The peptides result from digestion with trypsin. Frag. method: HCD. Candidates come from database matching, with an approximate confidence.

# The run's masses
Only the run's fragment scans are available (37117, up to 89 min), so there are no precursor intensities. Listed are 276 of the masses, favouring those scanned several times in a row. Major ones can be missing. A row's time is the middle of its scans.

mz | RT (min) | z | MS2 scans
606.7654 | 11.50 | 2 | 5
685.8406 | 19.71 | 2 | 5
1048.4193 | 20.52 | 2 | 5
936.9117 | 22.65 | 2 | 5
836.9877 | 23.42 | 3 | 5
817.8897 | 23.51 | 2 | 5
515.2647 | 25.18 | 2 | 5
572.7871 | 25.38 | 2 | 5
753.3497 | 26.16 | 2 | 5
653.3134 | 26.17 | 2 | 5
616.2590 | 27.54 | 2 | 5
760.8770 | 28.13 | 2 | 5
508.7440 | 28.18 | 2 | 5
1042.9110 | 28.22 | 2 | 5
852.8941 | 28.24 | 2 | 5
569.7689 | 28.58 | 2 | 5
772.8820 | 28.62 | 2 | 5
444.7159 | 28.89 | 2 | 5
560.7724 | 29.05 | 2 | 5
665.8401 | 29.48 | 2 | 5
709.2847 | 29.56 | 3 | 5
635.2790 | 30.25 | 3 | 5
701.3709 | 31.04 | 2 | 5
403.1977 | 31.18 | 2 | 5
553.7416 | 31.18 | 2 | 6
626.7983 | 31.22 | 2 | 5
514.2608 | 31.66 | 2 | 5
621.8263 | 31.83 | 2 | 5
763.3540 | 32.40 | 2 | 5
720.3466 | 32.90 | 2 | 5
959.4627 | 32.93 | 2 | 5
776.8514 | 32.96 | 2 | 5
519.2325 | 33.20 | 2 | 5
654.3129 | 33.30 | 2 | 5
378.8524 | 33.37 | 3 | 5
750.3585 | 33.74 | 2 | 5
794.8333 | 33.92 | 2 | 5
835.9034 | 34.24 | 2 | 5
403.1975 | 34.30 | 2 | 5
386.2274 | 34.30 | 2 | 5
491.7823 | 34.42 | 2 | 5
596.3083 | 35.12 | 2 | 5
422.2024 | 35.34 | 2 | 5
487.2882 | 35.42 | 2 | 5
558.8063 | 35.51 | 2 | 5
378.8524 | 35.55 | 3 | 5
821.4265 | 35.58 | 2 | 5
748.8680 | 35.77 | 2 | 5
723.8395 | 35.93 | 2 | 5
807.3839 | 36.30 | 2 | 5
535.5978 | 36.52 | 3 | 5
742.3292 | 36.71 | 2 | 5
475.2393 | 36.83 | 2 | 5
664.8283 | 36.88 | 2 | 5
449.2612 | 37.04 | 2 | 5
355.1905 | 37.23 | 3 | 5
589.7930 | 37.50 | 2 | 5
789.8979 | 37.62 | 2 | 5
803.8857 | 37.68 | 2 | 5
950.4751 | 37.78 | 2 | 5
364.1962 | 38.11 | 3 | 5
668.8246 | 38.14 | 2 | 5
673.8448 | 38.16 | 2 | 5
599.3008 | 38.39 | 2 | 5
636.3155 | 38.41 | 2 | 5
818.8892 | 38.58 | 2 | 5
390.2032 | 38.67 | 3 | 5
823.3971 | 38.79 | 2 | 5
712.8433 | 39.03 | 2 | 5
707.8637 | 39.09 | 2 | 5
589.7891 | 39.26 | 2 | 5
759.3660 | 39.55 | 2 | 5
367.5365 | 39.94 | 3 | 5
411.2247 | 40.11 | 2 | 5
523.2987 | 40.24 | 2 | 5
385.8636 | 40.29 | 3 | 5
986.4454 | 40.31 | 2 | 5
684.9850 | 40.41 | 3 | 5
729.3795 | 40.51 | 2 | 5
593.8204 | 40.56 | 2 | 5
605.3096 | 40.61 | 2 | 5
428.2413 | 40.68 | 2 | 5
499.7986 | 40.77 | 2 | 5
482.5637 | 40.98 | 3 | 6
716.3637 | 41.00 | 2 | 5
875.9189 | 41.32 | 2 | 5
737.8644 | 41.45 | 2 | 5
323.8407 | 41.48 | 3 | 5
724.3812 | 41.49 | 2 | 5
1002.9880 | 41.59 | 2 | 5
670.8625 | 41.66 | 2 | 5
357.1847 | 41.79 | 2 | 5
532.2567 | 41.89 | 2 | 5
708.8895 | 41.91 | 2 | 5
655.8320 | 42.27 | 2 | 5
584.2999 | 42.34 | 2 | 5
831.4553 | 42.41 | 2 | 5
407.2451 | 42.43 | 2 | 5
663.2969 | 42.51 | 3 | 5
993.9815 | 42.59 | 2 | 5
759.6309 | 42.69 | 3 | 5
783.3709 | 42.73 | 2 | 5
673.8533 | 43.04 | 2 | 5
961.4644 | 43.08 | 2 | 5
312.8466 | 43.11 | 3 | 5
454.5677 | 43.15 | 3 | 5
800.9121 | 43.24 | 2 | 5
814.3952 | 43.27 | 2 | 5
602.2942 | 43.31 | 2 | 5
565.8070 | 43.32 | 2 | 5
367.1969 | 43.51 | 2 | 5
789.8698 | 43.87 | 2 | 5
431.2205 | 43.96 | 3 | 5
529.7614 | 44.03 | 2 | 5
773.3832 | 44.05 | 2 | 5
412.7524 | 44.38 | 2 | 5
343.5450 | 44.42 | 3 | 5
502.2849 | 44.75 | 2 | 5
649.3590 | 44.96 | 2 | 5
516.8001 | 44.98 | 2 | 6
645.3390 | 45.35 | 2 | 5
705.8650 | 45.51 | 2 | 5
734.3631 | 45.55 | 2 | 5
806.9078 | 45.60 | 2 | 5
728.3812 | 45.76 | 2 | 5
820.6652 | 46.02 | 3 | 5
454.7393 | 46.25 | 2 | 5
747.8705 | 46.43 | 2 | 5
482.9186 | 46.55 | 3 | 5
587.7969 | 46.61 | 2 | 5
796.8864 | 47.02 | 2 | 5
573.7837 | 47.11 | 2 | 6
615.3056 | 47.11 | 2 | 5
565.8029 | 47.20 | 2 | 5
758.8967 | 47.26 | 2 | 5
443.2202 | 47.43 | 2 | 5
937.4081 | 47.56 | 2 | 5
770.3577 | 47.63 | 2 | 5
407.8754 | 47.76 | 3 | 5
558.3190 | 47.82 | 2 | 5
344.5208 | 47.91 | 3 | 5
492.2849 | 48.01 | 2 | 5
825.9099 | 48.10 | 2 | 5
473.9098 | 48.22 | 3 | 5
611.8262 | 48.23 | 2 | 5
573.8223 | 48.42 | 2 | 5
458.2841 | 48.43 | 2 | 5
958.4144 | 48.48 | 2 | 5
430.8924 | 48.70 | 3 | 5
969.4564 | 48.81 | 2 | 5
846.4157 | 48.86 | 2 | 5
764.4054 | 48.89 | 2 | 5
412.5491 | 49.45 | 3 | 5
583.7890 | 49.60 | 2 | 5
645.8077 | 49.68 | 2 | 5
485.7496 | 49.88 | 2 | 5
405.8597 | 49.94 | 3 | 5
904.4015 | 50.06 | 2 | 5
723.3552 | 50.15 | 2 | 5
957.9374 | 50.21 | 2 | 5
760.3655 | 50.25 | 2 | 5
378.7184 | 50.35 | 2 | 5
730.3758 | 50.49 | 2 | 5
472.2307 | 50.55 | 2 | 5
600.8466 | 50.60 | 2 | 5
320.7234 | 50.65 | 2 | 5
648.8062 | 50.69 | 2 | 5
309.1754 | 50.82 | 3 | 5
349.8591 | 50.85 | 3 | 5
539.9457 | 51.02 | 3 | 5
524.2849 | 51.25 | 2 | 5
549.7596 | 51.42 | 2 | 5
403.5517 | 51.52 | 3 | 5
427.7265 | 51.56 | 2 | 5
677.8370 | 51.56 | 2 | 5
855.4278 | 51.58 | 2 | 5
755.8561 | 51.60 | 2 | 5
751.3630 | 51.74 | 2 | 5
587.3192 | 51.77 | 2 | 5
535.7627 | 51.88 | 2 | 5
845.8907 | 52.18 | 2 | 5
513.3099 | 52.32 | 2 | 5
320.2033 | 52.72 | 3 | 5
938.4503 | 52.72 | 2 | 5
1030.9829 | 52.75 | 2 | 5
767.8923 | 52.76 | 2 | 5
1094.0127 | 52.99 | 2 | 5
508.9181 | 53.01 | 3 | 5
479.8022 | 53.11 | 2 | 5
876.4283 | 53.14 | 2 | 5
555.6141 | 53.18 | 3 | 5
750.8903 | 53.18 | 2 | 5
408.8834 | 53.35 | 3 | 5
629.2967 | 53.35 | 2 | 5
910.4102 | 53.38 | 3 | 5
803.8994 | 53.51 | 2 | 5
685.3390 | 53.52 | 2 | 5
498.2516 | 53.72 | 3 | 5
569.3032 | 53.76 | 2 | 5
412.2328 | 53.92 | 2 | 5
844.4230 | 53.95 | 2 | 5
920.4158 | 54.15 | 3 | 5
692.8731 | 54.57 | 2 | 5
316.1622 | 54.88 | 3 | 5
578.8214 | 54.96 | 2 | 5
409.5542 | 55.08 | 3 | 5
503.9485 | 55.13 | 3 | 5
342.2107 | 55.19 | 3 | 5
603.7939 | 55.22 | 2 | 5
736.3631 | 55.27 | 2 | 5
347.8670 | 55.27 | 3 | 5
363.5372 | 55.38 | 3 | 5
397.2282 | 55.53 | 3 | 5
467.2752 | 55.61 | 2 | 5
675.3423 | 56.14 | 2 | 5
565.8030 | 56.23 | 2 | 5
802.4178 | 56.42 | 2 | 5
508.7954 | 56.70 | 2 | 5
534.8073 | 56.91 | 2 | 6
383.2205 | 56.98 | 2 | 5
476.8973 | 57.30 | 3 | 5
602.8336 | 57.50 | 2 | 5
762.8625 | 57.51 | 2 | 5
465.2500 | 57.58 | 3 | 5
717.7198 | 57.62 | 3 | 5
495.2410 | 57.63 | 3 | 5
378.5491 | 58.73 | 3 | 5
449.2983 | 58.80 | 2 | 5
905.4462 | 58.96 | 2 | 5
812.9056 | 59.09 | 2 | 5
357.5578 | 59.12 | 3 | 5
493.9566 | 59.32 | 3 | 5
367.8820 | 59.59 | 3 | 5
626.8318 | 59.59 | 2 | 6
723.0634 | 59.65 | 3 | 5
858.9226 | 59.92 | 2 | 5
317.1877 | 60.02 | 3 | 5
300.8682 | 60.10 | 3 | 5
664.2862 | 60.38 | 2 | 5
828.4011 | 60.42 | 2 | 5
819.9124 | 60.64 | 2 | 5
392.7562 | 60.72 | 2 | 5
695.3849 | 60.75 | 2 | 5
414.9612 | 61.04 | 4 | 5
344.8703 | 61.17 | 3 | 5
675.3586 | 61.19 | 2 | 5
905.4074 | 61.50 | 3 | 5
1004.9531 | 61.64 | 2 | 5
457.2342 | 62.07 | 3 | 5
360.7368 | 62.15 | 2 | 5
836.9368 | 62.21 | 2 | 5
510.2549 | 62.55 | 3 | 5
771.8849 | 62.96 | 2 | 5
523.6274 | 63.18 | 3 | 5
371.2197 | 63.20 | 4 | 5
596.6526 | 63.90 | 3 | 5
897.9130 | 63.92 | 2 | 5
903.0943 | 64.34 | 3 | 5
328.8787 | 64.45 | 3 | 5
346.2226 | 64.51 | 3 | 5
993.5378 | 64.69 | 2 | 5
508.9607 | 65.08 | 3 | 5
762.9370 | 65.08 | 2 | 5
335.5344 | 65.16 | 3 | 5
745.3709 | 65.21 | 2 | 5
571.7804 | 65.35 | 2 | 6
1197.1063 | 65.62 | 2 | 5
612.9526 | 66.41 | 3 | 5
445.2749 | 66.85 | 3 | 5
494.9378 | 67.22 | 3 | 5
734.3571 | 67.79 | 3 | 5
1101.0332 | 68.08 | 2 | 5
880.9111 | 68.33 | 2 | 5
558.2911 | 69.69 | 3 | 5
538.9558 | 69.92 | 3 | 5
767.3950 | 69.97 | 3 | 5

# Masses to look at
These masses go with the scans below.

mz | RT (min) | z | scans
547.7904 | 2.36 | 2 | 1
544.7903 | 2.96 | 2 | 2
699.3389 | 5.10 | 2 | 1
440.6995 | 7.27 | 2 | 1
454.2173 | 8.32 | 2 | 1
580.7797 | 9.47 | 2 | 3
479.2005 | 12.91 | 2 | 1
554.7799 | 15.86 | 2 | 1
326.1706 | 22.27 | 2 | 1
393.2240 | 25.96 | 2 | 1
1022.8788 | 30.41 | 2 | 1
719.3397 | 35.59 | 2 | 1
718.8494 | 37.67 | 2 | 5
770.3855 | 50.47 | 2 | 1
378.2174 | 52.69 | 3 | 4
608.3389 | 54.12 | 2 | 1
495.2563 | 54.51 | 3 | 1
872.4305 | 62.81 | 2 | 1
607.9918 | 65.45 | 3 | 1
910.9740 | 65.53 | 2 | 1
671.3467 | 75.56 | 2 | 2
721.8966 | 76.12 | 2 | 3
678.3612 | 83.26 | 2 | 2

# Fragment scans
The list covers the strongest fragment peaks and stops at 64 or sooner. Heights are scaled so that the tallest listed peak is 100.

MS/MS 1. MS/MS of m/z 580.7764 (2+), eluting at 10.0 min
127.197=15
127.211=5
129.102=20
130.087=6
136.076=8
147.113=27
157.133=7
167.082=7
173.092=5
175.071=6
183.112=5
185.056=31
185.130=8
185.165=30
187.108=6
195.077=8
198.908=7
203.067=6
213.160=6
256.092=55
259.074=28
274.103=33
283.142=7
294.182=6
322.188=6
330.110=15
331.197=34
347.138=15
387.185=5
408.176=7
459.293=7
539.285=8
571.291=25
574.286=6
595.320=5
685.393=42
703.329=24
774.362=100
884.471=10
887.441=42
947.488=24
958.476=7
Peptide matches:
* DSALAENEPSK (prob. 99%)
Interpreted peaks: 129.10 y(1)-H2O | 130.09 y(1)-NH3 | 147.11 y(1) | 157.13 internal-AL-CO | 175.07 a(2) | 185.06 b(2)-H2O | 185.13 internal-AL | 203.07 b(2) | 256.09 b(3)-H2O | 274.10 b(3) | 331.20 y(3) | 387.19 b(4) | 574.29 y(5) | 703.33 y(6) | 774.36 y(7) | 887.44 y(8) | 958.48 y(9)

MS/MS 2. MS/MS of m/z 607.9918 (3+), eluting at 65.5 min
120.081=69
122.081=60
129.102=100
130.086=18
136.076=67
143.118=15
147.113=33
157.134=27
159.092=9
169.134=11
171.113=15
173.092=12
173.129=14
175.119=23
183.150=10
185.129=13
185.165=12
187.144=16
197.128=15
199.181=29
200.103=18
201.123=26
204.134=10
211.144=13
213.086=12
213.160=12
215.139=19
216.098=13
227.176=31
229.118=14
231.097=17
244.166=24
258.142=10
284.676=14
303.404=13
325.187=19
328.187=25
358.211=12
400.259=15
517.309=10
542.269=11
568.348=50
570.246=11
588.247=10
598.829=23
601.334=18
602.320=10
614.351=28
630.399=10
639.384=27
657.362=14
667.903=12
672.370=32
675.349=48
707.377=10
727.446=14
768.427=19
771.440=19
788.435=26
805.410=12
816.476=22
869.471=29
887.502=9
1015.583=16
Peptide matches:
* SQDAVSVISYVASNPVGK isolated at M+1 (prob. 85%)
Interpreted peaks: 129.10 y(1)-H2O | 130.09 y(1)-NH3 | 136.08 Y immonium | 147.11 y(1) | 204.13 y(2) | 216.10 b(2) | 400.26 y(4) | 570.25 b(6)-H2O | 601.33 y(6) | 672.37 y(7) | 771.44 y(8)

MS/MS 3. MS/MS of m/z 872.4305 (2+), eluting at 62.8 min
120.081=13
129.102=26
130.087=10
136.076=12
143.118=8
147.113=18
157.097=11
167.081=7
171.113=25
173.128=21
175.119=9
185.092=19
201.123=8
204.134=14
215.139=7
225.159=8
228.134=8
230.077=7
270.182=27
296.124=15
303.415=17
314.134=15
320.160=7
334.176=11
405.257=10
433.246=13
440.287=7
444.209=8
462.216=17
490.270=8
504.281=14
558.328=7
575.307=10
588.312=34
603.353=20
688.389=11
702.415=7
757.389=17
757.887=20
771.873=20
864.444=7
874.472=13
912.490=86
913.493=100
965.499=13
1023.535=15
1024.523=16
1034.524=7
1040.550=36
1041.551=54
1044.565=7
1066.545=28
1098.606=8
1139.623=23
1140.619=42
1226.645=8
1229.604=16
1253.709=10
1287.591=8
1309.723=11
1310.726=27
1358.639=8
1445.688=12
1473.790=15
Peptide matches:
* NDPSGNNGLWLIEEGK isolated at M+1 (prob. 85%)
Interpreted peaks: 129.10 y(1)-H2O | 130.09 y(1)-NH3 | 147.11 y(1) | 204.13 y(2) | 230.08 b(2) | 444.21 y(4)-H2O | 462.22 y(4) | 575.31 y(5) | 688.39 y(6) | 757.39 y(14)^2 | 757.89 y(14)^2 isotope | 874.47 y(7) | 1044.57 y(9) | 1140.62 y(10)-H2O

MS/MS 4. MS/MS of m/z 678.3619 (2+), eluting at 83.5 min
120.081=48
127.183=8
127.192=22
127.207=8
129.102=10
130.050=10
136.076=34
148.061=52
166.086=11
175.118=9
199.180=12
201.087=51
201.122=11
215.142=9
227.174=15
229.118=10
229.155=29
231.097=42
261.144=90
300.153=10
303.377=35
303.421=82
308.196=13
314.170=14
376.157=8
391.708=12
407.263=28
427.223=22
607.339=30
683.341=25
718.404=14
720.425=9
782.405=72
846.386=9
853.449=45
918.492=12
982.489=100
Peptide matches:
* LDM(+15.99)PPLVAELLE (prob. 99%)
Interpreted peaks: 130.05 y(1)-H2O | 148.06 y(1) | 199.18 internal-LL-CO | 201.09 internal-AE | 201.12 a(2) | 227.17 internal-LL | 229.12 b(2) | 261.14 y(2) | 300.15 internal-VAE | 308.20 internal-PPL | 314.17 internal-AEL | 376.16 b(3) | 407.26 internal-PPLV | 683.34 b(6) | 782.41 b(7) | 853.45 b(8) | 918.49 b(9)-CH4SO | 982.49 b(9)

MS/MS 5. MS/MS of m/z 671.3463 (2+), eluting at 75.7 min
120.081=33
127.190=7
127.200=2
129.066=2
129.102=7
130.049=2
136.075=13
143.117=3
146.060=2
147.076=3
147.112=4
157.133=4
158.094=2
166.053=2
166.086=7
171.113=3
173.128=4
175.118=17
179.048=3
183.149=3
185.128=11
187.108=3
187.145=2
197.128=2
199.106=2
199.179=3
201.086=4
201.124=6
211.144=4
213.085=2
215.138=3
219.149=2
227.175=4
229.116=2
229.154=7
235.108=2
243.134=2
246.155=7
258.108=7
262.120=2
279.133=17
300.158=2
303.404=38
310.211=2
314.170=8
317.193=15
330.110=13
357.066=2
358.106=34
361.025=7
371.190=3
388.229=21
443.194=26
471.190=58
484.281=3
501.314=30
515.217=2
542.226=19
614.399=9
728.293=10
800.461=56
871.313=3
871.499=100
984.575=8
Peptide matches:
* C(+39.99)DVIAEGIIAAAR (prob. 70%)
Interpreted peaks: 143.12 internal-GI-CO | 157.13 internal-IA-CO | 158.09 y(1)-NH3 | 171.11 internal-GI | 175.12 y(1) | 185.13 internal-IA | 199.18 internal-II-CO | 201.09 internal-AE | 227.18 internal-II | 246.16 y(2) | 258.11 internal-AEG | 314.17 internal-IAE | 317.19 y(3) | 330.11 a(3) | 358.11 b(3) | 371.19 internal-IAEG | 388.23 y(4) | 443.19 a(4) | 471.19 b(4) | 484.28 y(5)-NH3 | 501.31 y(5) | 542.23 b(5) | 614.40 y(6) | 728.29 b(7) | 800.46 y(8) | 871.50 y(9) | 984.58 y(10)

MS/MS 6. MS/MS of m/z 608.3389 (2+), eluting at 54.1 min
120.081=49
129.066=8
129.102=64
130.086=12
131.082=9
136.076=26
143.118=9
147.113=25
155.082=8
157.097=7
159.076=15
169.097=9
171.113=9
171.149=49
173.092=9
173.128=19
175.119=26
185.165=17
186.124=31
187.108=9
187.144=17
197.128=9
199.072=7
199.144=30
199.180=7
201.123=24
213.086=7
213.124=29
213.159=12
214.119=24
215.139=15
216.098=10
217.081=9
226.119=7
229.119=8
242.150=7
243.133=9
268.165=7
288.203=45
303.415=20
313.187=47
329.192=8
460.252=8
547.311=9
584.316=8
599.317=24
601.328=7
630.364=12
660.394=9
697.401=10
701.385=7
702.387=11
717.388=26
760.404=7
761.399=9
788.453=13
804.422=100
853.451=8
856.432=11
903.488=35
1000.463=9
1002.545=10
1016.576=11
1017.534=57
Peptide matches:
* VVNVSSGLGDLR (prob. 99%)
Interpreted peaks: 171.15 a(2) | 175.12 y(1) | 199.14 b(2) | 288.20 y(2) | 313.19 b(3) | 460.25 y(4) | 630.36 y(6) | 717.39 y(7) | 804.42 y(8) | 903.49 y(9) | 1017.53 y(10)

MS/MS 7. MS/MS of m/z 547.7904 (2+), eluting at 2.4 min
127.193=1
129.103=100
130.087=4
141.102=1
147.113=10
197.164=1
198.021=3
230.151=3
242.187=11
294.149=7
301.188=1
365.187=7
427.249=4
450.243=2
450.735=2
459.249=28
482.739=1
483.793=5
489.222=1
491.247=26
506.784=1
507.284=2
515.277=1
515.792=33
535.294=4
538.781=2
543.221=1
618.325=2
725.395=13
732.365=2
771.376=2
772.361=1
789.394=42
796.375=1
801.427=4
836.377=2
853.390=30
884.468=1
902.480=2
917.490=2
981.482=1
Peptide matches:
* IKGNM(+15.99)GLAM(+15.99)K (prob. 95%)
Interpreted peaks: 129.10 y(1)-H2O | 130.09 y(1)-NH3 | 147.11 y(1) | 230.15 y(2)-CH4SO | 242.19 b(2) | 294.15 y(2) | 301.19 y(3)-CH4SO | 365.19 y(3) | 459.25 y(9)-CH4SO^2 | 482.74 y(9)-NH3^2 | 491.25 y(9)^2 | 515.79 parent-CH4SO^2 | 535.29 y(5) | 538.78 parent-H2O^2 | 618.33 y(6)-CH4SO | 789.39 y(8)-CH4SO | 796.38 y(7) | 801.43 b(8) | 836.38 y(8)-NH3 | 853.39 y(8) | 884.47 b(9)-CH4SO | 917.49 y(9)-CH4SO | 981.48 y(9)

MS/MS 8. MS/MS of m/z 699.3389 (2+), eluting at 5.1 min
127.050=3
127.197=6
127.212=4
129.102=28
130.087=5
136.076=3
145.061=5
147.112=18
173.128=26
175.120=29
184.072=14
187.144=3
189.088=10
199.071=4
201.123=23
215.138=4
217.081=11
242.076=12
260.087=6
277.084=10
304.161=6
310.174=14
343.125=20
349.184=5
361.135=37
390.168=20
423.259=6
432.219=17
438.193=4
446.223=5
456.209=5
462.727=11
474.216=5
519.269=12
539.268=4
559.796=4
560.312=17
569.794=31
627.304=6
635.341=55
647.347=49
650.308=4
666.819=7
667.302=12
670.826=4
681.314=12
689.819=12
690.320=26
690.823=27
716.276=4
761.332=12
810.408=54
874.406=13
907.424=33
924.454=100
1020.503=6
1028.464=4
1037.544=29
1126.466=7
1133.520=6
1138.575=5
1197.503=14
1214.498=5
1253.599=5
Peptide matches:
* GSDTLNYSKQER (prob. 99%)
Interpreted peaks: 127.05 b(2)-H2O | 136.08 Y immonium | 145.06 b(2) | 175.12 y(1) | 187.14 internal-TL-CO | 189.09 internal-DT-CO | 199.07 internal-DT-H2O | 215.14 internal-TL | 217.08 internal-DT | 242.08 b(3)-H2O | 260.09 b(3) | 304.16 y(2) | 343.13 b(4)-H2O | 361.14 b(4) | 432.22 y(3) | 446.22 a(5) | 456.21 b(5)-H2O | 462.73 y(7)^2 | 474.22 b(5) | 519.27 y(8)^2 | 560.31 y(4) | 569.79 y(9)^2 | 627.30 y(10)^2 | 647.35 y(5) | 670.83 y(11)^2 | 690.32 parent-H2O^2 | 690.82 parent-NH3^2 | 810.41 y(6) | 907.42 y(7)-NH3 | 924.45 y(7) | 1020.50 y(8)-NH3 | 1037.54 y(8) | 1138.58 y(9) | 1253.60 y(10)

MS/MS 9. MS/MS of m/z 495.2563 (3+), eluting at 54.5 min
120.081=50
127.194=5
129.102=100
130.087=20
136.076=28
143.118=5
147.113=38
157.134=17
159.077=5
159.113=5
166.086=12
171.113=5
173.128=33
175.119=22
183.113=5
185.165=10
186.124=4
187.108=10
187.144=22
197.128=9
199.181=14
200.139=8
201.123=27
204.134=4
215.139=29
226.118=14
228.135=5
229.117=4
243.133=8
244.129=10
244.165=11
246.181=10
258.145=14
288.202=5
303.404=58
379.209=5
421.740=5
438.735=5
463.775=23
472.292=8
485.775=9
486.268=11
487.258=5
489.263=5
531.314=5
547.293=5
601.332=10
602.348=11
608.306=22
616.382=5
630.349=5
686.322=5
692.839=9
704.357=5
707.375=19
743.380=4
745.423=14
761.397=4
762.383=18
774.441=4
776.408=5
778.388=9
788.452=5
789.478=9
Peptide matches:
* VDKSSLM(+15.99)VGSYGPK (prob. 90%)
Interpreted peaks: 129.10 y(1)-H2O | 130.09 y(1)-NH3 | 136.08 Y immonium | 147.11 y(1) | 187.11 a(2) | 244.17 y(2) | 438.74 b(8)^2 | 608.31 y(6) | 630.35 b(6) | 692.84 y(13)^2 | 707.38 y(7)

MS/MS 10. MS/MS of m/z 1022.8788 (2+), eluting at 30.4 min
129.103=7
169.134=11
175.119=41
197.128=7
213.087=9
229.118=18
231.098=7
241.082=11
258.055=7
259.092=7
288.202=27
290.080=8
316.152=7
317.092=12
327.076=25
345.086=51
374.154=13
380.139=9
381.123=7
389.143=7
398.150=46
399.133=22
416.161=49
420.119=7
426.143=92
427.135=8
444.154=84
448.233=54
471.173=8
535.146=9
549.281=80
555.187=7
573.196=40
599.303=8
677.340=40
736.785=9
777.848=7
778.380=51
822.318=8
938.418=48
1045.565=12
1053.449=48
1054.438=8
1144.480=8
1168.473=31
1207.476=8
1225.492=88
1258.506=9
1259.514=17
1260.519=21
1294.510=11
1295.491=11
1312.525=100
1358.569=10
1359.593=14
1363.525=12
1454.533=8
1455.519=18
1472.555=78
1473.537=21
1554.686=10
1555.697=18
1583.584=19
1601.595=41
Peptide matches:
* C(+57.02)N(-17.03)SVEC(+57.02)SGDDC(+57.02)TQTC(+57.02)LR (prob. 75%)
Interpreted peaks: 175.12 y(1) | 229.12 internal-VE | 258.06 b(2) | 288.20 y(2) | 290.08 internal-EC(+57.02) | 316.15 internal-SVE | 317.09 a(3) | 327.08 b(3)-H2O | 345.09 b(3) | 416.16 a(4) | 420.12 internal-C(+57.02)SGD | 426.14 b(4)-H2O | 444.15 b(4) | 448.23 y(3) | 549.28 y(4) | 555.19 b(5)-H2O | 573.20 b(5) | 677.34 y(5) | 736.79 y(12)^2 | 778.38 y(6) | 938.42 y(7) | 1053.45 y(8) | 1168.47 y(9) | 1207.48 y(10)-H2O | 1225.49 y(10) | 1294.51 y(11)-H2O | 1295.49 y(11)-NH3 | 1312.53 y(11) | 1454.53 y(12)-H2O | 1455.52 y(12)-NH3 | 1472.56 y(12) | 1583.58 y(13)-H2O | 1601.60 y(13)

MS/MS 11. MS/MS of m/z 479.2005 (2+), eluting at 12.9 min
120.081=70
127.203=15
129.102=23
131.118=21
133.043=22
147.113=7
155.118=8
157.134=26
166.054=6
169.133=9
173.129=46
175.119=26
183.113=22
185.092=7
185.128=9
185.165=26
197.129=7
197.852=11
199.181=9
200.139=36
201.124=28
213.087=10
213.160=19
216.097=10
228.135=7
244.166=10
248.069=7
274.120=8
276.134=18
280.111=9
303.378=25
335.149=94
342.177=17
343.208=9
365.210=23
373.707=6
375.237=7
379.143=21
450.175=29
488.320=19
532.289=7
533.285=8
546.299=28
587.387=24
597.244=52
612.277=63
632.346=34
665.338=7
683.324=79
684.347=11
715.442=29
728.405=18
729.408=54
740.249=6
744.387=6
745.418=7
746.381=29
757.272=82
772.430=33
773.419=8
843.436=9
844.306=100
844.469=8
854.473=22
Peptide matches:
* LSC(+57.02)FDC(+57.02)R (prob. 99%)
Interpreted peaks: 120.08 F immonium | 133.04 C(cam) immonium | 173.13 a(2) | 175.12 y(1) | 183.11 b(2)-H2O | 201.12 b(2) | 335.15 y(2) | 379.14 y(5)^2 | 450.18 y(3) | 597.24 y(4) | 740.25 y(5)-NH3 | 757.27 y(5) | 844.31 y(6)

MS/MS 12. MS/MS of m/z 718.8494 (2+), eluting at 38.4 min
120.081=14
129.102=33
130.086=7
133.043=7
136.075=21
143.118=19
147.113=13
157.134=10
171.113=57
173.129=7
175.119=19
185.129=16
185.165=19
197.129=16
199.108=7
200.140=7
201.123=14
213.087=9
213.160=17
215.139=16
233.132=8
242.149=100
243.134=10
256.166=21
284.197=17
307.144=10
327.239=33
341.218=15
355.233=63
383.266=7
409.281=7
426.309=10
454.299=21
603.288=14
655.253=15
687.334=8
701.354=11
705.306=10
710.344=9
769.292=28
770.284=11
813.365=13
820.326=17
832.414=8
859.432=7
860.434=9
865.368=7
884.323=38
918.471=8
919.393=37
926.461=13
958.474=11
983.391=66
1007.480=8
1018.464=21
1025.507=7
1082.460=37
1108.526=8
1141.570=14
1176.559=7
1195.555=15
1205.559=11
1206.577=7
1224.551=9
Peptide matches:
* VAALVVDNGSGM(+15.99)C(+57.02)K (prob. 99%)
Interpreted peaks: 129.10 y(1)-H2O | 130.09 y(1)-NH3 | 133.04 C(cam) immonium | 143.12 a(2) | 147.11 y(1) | 157.13 internal-AL-CO | 171.11 b(2) | 185.13 internal-AL | 185.17 internal-LV-CO | 213.16 internal-LV | 242.15 b(3) | 256.17 internal-AAL | 284.20 internal-ALV | 307.14 y(2) | 327.24 a(4) | 355.23 b(4) | 383.27 internal-ALVV | 426.31 a(5) | 454.30 b(5) | 655.25 y(6) | 769.29 y(7) | 820.33 y(8)-CH4SO | 884.32 y(8) | 919.39 y(9)-CH4SO | 983.39 y(9) | 1018.46 y(10)-CH4SO | 1082.46 y(10)

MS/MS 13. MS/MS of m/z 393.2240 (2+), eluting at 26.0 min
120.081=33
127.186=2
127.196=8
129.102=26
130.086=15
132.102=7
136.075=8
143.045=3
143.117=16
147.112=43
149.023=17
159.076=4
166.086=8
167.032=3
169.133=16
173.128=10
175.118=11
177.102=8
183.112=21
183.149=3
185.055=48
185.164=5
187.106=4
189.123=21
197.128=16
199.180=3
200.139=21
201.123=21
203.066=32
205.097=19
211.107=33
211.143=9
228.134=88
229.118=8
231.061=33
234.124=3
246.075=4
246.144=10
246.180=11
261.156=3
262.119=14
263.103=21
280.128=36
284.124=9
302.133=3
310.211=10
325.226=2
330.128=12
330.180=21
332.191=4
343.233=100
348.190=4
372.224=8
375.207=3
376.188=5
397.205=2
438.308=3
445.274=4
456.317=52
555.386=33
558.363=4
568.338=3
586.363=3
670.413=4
Peptide matches:
* DDVLPVK (prob. 99%)
Interpreted peaks: 129.10 y(1)-H2O | 130.09 y(1)-NH3 | 147.11 y(1) | 203.07 a(2) | 231.06 b(2) | 246.18 y(2) | 302.13 a(3) | 310.21 internal-VLP | 330.13 b(3) | 343.23 y(3) | 438.31 y(4)-H2O | 456.32 y(4) | 555.39 y(5) | 670.41 y(6)

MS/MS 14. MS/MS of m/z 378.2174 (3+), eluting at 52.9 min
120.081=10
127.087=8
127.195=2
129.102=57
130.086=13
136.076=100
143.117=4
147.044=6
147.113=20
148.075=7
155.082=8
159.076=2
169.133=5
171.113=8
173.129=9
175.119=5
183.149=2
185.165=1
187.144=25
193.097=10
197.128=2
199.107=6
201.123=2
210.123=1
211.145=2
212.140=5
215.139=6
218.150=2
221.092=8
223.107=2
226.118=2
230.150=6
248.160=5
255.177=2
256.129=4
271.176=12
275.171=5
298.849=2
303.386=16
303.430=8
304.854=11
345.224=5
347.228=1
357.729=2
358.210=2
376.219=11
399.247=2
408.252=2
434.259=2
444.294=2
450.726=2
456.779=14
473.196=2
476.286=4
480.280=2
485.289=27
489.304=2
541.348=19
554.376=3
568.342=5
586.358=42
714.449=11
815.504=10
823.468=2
Peptide matches:
* YGPTKPLTGAK (prob. 99%)
Interpreted peaks: 127.09 internal-GP-CO | 129.10 y(1)-H2O | 130.09 y(1)-NH3 | 136.08 Y immonium | 147.11 y(1) | 155.08 internal-GP | 159.08 internal-TG | 171.11 internal-PT-CO | 183.15 internal-PL-CO | 187.14 internal-LT-CO | 193.10 a(2) | 197.13 internal-LT-H2O | 199.11 internal-PT | 201.12 y(2)-NH3 | 211.15 internal-PL | 212.14 internal-TK-H2O | 215.14 internal-LT | 218.15 y(2) | 221.09 b(2) | 230.15 internal-TK | 256.13 internal-GPT | 275.17 y(3) | 304.85 y(9)^3 | 357.73 y(7)^2 | 358.21 y(4)-H2O | 376.22 y(4) | 399.25 y(8)-H2O^2 | 408.25 y(8)^2 | 456.78 y(9)^2 | 476.29 y(10)-H2O^2 | 485.29 y(10)^2 | 489.30 y(5) | 568.34 y(6)-H2O | 586.36 y(6) | 714.45 y(7) | 815.50 y(8)

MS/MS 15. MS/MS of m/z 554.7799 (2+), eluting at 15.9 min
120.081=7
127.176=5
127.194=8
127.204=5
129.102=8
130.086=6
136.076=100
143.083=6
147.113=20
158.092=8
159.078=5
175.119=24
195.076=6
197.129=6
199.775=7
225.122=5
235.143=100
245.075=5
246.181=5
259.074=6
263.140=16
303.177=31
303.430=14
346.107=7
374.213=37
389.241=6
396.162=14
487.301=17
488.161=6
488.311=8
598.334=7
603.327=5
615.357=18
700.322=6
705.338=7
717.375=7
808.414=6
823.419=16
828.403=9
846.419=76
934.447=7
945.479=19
Peptide matches:
* YVENDEIVK (prob. 99%)
Interpreted peaks: 129.10 y(1)-H2O | 130.09 y(1)-NH3 | 136.08 Y immonium | 147.11 y(1) | 235.14 a(2) | 245.08 internal-DE | 246.18 y(2) | 263.14 b(2) | 488.16 internal-ENDE | 488.31 y(4) | 603.33 y(5) | 717.38 y(6) | 828.40 y(7)-H2O | 846.42 y(7) | 945.48 y(8)

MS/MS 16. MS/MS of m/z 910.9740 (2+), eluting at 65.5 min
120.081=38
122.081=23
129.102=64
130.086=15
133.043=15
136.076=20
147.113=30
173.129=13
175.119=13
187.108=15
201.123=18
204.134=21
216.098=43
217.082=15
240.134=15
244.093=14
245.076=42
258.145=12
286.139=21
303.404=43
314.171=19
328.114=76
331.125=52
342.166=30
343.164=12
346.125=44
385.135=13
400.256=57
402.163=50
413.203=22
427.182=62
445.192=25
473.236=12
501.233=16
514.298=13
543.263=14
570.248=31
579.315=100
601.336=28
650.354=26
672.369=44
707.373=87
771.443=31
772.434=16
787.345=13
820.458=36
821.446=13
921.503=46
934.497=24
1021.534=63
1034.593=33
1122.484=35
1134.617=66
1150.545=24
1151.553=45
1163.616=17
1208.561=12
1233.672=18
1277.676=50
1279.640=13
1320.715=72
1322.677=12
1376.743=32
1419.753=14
Peptide matches:
* SQDAVSVISYVASNPVGK (prob. 99%)
Interpreted peaks: 129.10 y(1)-H2O | 130.09 y(1)-NH3 | 136.08 Y immonium | 147.11 y(1) | 187.11 y(2)-NH3 | 204.13 y(2) | 216.10 b(2) | 240.13 internal-AVS-H2O | 258.15 internal-AVS | 286.14 internal-DAV | 331.13 b(3) | 385.14 b(4)-NH3 | 400.26 y(4) | 402.16 b(4) | 473.24 a(5) | 501.23 b(5) | 514.30 y(5) | 570.25 b(6)-H2O | 601.34 y(6) | 672.37 y(7) | 771.44 y(8) | 934.50 y(9) | 1021.53 y(10) | 1134.62 y(11) | 1233.67 y(12) | 1320.72 y(13)

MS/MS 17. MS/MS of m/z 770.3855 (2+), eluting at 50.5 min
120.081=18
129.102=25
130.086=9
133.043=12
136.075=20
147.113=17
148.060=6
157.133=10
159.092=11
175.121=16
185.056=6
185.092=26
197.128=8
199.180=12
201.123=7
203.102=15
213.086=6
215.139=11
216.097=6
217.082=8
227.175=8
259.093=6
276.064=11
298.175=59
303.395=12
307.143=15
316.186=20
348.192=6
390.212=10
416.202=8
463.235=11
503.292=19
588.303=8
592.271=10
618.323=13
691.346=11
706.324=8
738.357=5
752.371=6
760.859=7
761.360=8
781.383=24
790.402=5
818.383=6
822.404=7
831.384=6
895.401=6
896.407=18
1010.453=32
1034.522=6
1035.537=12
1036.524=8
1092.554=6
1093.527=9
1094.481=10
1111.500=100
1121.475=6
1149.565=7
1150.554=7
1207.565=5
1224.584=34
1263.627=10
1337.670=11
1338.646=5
Peptide matches:
* TTLITNDYDLSQR (prob. 99%)
Interpreted peaks: 136.08 Y immonium | 175.12 y(1) | 185.09 b(2)-H2O | 197.13 internal-TL-H2O | 199.18 internal-LI-CO | 201.12 internal-LS | 203.10 b(2) | 215.14 internal-TL | 216.10 internal-TN | 227.18 internal-LI | 298.18 b(3)-H2O | 316.19 b(3) | 390.21 y(3) | 503.29 y(4) | 618.32 y(5) | 781.38 y(6) | 896.41 y(7) | 1010.45 y(8) | 1094.48 y(9)-NH3 | 1111.50 y(9) | 1150.55 b(10) | 1207.57 y(10)-NH3 | 1224.58 y(10) | 1337.67 y(11)

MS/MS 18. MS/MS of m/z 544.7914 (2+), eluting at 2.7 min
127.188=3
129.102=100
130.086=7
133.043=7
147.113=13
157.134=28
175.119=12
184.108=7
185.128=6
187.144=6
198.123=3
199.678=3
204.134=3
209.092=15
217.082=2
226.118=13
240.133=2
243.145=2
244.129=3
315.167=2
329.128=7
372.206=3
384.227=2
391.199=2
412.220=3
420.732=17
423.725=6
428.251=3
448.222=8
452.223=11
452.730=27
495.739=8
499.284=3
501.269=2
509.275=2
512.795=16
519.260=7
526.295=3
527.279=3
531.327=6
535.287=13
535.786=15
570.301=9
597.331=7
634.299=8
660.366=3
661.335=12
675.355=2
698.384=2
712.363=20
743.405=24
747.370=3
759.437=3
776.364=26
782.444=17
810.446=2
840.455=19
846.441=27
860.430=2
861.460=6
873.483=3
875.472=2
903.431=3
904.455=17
Peptide matches:
* AIKDAAAGPM(+15.99)K (prob. 99%)
Interpreted peaks: 129.10 y(1)-H2O | 130.09 y(1)-NH3 | 147.11 y(1) | 157.13 a(2) | 185.13 b(2) | 226.12 internal-AGP | 315.17 internal-KDA | 384.23 y(4)-CH4SO | 391.20 y(3) | 420.73 y(9)-CH4SO^2 | 428.25 b(4) | 448.22 y(4) | 452.73 y(9)^2 | 499.28 b(5) | 509.28 y(10)^2 | 512.80 parent-CH4SO^2 | 519.26 y(5) | 526.30 y(6)-CH4SO | 535.79 parent-H2O^2 | 661.34 y(7) | 698.38 b(8) | 712.36 y(8)-CH4SO | 776.36 y(8) | 840.46 y(9)-CH4SO | 904.46 y(9)

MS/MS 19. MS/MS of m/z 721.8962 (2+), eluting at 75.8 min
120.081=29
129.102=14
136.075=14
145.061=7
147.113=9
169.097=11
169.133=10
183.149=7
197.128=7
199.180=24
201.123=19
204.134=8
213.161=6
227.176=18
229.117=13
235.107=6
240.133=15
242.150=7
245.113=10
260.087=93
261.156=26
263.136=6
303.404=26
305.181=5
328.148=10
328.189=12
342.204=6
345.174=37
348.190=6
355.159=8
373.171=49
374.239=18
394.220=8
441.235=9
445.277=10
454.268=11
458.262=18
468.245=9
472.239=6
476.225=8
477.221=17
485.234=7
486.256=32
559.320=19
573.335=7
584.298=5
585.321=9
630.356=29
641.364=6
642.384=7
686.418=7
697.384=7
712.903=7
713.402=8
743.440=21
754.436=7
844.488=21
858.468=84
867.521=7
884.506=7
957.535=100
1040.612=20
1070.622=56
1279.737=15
Peptide matches:
* SGDILVDLANALGGK (prob. 99%)
Interpreted peaks: 129.10 y(1)-H2O | 145.06 b(2) | 147.11 y(1) | 199.18 internal-IL-CO | 201.12 internal-DI-CO | 204.13 y(2) | 213.16 internal-LV | 227.18 internal-IL | 229.12 internal-DI | 242.15 internal-ALG | 260.09 b(3) | 261.16 y(3) | 328.19 internal-LVD | 342.20 internal-DIL | 345.17 a(4) | 355.16 b(4)-H2O | 373.17 b(4) | 374.24 y(4) | 445.28 y(5) | 458.26 a(5) | 468.25 b(5)-H2O | 486.26 b(5) | 559.32 y(6) | 585.32 b(6) | 630.36 y(7) | 743.44 y(8) | 858.47 y(9) | 957.54 y(10) | 1070.62 y(11)

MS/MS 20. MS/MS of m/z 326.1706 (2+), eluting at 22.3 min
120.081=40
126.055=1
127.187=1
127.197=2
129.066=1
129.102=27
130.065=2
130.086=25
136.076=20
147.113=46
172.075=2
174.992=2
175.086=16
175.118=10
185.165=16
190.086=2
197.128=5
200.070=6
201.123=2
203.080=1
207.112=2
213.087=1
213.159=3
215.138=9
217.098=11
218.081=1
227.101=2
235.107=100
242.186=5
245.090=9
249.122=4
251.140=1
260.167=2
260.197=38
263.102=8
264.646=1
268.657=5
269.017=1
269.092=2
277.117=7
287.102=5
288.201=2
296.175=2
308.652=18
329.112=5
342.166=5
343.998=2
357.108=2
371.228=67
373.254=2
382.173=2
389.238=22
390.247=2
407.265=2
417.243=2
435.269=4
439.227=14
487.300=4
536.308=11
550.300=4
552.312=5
Peptide matches: no peptide assigned

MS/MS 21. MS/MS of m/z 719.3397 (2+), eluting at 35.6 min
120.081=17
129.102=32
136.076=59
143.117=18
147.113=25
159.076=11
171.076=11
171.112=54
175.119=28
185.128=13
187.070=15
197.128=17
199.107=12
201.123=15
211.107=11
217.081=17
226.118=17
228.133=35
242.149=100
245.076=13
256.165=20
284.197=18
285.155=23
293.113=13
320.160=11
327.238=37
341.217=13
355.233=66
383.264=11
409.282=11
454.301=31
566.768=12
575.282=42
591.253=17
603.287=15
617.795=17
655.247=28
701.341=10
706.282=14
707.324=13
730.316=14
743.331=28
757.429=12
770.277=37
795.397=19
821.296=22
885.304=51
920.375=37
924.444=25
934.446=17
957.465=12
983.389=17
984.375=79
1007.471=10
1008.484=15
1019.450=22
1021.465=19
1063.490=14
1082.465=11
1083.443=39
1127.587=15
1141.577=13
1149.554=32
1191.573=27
Against scan 12, the neutral mass is about 0.98 Da heavier. Recurring here: scan 12's b(2), b(3), b(4), b(5), y(1) and y(6). Moved by the same mass: scan 12's y(7) to 770.28, y(8) to 885.30, y(9) to 984.38, y(10) to 1083.44.
Peptide matches:
* VAALVVDN(+0.98)GSGM(+15.99)C(+57.02)K (prob. 99%)
Interpreted peaks: 129.10 y(1)-H2O | 143.12 a(2) | 147.11 y(1) | 171.11 b(2) | 242.15 b(3) | 256.17 internal-AAL | 284.20 internal-ALV | 327.24 a(4) | 355.23 b(4) | 383.26 internal-ALVV | 454.30 b(5) | 591.25 y(6)-CH4SO | 655.25 y(6) | 706.28 y(7)-CH4SO | 770.28 y(7) | 885.30 y(8) | 920.38 y(9)-CH4SO | 984.38 y(9) | 1019.45 y(10)-CH4SO | 1083.44 y(10)

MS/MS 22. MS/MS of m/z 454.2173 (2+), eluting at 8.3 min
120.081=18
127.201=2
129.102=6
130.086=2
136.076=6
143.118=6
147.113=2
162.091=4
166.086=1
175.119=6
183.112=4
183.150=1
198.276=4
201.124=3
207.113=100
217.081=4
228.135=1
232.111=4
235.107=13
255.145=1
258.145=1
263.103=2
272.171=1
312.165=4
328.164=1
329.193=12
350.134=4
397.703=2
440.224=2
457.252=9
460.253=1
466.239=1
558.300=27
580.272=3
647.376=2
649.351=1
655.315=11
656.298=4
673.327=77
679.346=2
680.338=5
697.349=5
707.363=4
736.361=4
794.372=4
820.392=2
Peptide matches:
* SFDTQGPR (prob. 99%)
Interpreted peaks: 120.08 F immonium | 175.12 y(1) | 207.11 a(2) | 217.08 internal-DT | 235.11 b(2) | 255.15 y(2)-NH3 | 263.10 internal-FD | 272.17 y(2) | 312.17 y(3)-NH3 | 328.16 y(6)-H2O^2 | 329.19 y(3) | 350.13 b(3) | 440.22 y(4)-NH3 | 457.25 y(4) | 558.30 y(5) | 655.32 y(6)-H2O | 656.30 y(6)-NH3 | 673.33 y(6) | 820.39 y(7)

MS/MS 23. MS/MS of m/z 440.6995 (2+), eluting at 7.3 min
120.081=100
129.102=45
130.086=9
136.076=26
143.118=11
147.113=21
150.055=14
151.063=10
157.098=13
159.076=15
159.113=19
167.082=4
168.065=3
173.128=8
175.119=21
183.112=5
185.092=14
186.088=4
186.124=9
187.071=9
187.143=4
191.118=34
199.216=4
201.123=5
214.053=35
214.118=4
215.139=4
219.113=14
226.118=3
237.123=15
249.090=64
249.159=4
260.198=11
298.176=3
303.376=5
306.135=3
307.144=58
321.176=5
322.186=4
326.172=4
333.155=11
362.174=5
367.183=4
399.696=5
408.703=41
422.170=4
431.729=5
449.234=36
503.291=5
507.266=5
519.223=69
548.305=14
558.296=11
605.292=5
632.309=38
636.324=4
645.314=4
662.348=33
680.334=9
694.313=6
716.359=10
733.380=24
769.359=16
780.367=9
Peptide matches:
* TM(+15.99)IPDC(+57.02)K (prob. 99%)
Interpreted peaks: 129.10 y(1)-H2O | 130.09 y(1)-NH3 | 147.11 y(1) | 185.09 b(2)-CH4SO | 249.09 b(2) | 298.18 b(3)-CH4SO | 307.14 y(2) | 326.17 internal-IPD | 362.17 b(3) | 422.17 y(3) | 519.22 y(4) | 632.31 y(5)

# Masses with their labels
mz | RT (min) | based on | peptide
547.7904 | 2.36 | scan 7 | IKGNM(+15.99)GLAM(+15.99)K
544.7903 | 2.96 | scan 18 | AIKDAAAGPM(+15.99)K
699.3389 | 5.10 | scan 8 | GSDTLNYSKQER
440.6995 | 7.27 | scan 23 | TM(+15.99)IPDC(+57.02)K
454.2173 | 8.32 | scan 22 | SFDTQGPR
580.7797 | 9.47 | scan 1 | DSALAENEPSK
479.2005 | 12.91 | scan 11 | LSC(+57.02)FDC(+57.02)R
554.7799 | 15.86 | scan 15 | YVENDEIVK
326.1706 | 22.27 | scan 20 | unassigned
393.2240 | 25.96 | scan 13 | DDVLPVK
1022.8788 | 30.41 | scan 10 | C(+57.02)N(-17.03)SVEC(+57.02)SGDDC(+57.02)TQTC(+57.02)LR (uncertain)
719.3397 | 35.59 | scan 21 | VAALVVDN(+0.98)GSGM(+15.99)C(+57.02)K
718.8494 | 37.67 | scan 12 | VAALVVDNGSGM(+15.99)C(+57.02)K
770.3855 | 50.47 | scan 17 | TTLITNDYDLSQR
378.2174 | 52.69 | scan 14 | YGPTKPLTGAK
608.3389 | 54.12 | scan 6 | VVNVSSGLGDLR
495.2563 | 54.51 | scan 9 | VDKSSLM(+15.99)VGSYGPK
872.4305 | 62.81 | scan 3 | NDPSGNNGLWLIEEGK isolated at M+1
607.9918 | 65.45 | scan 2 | SQDAVSVISYVASNPVGK isolated at M+1
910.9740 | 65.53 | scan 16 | SQDAVSVISYVASNPVGK
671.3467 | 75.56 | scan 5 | C(+39.99)DVIAEGIIAAAR (uncertain)
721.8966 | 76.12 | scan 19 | SGDILVDLANALGGK
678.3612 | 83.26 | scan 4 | LDM(+15.99)PPLVAELLE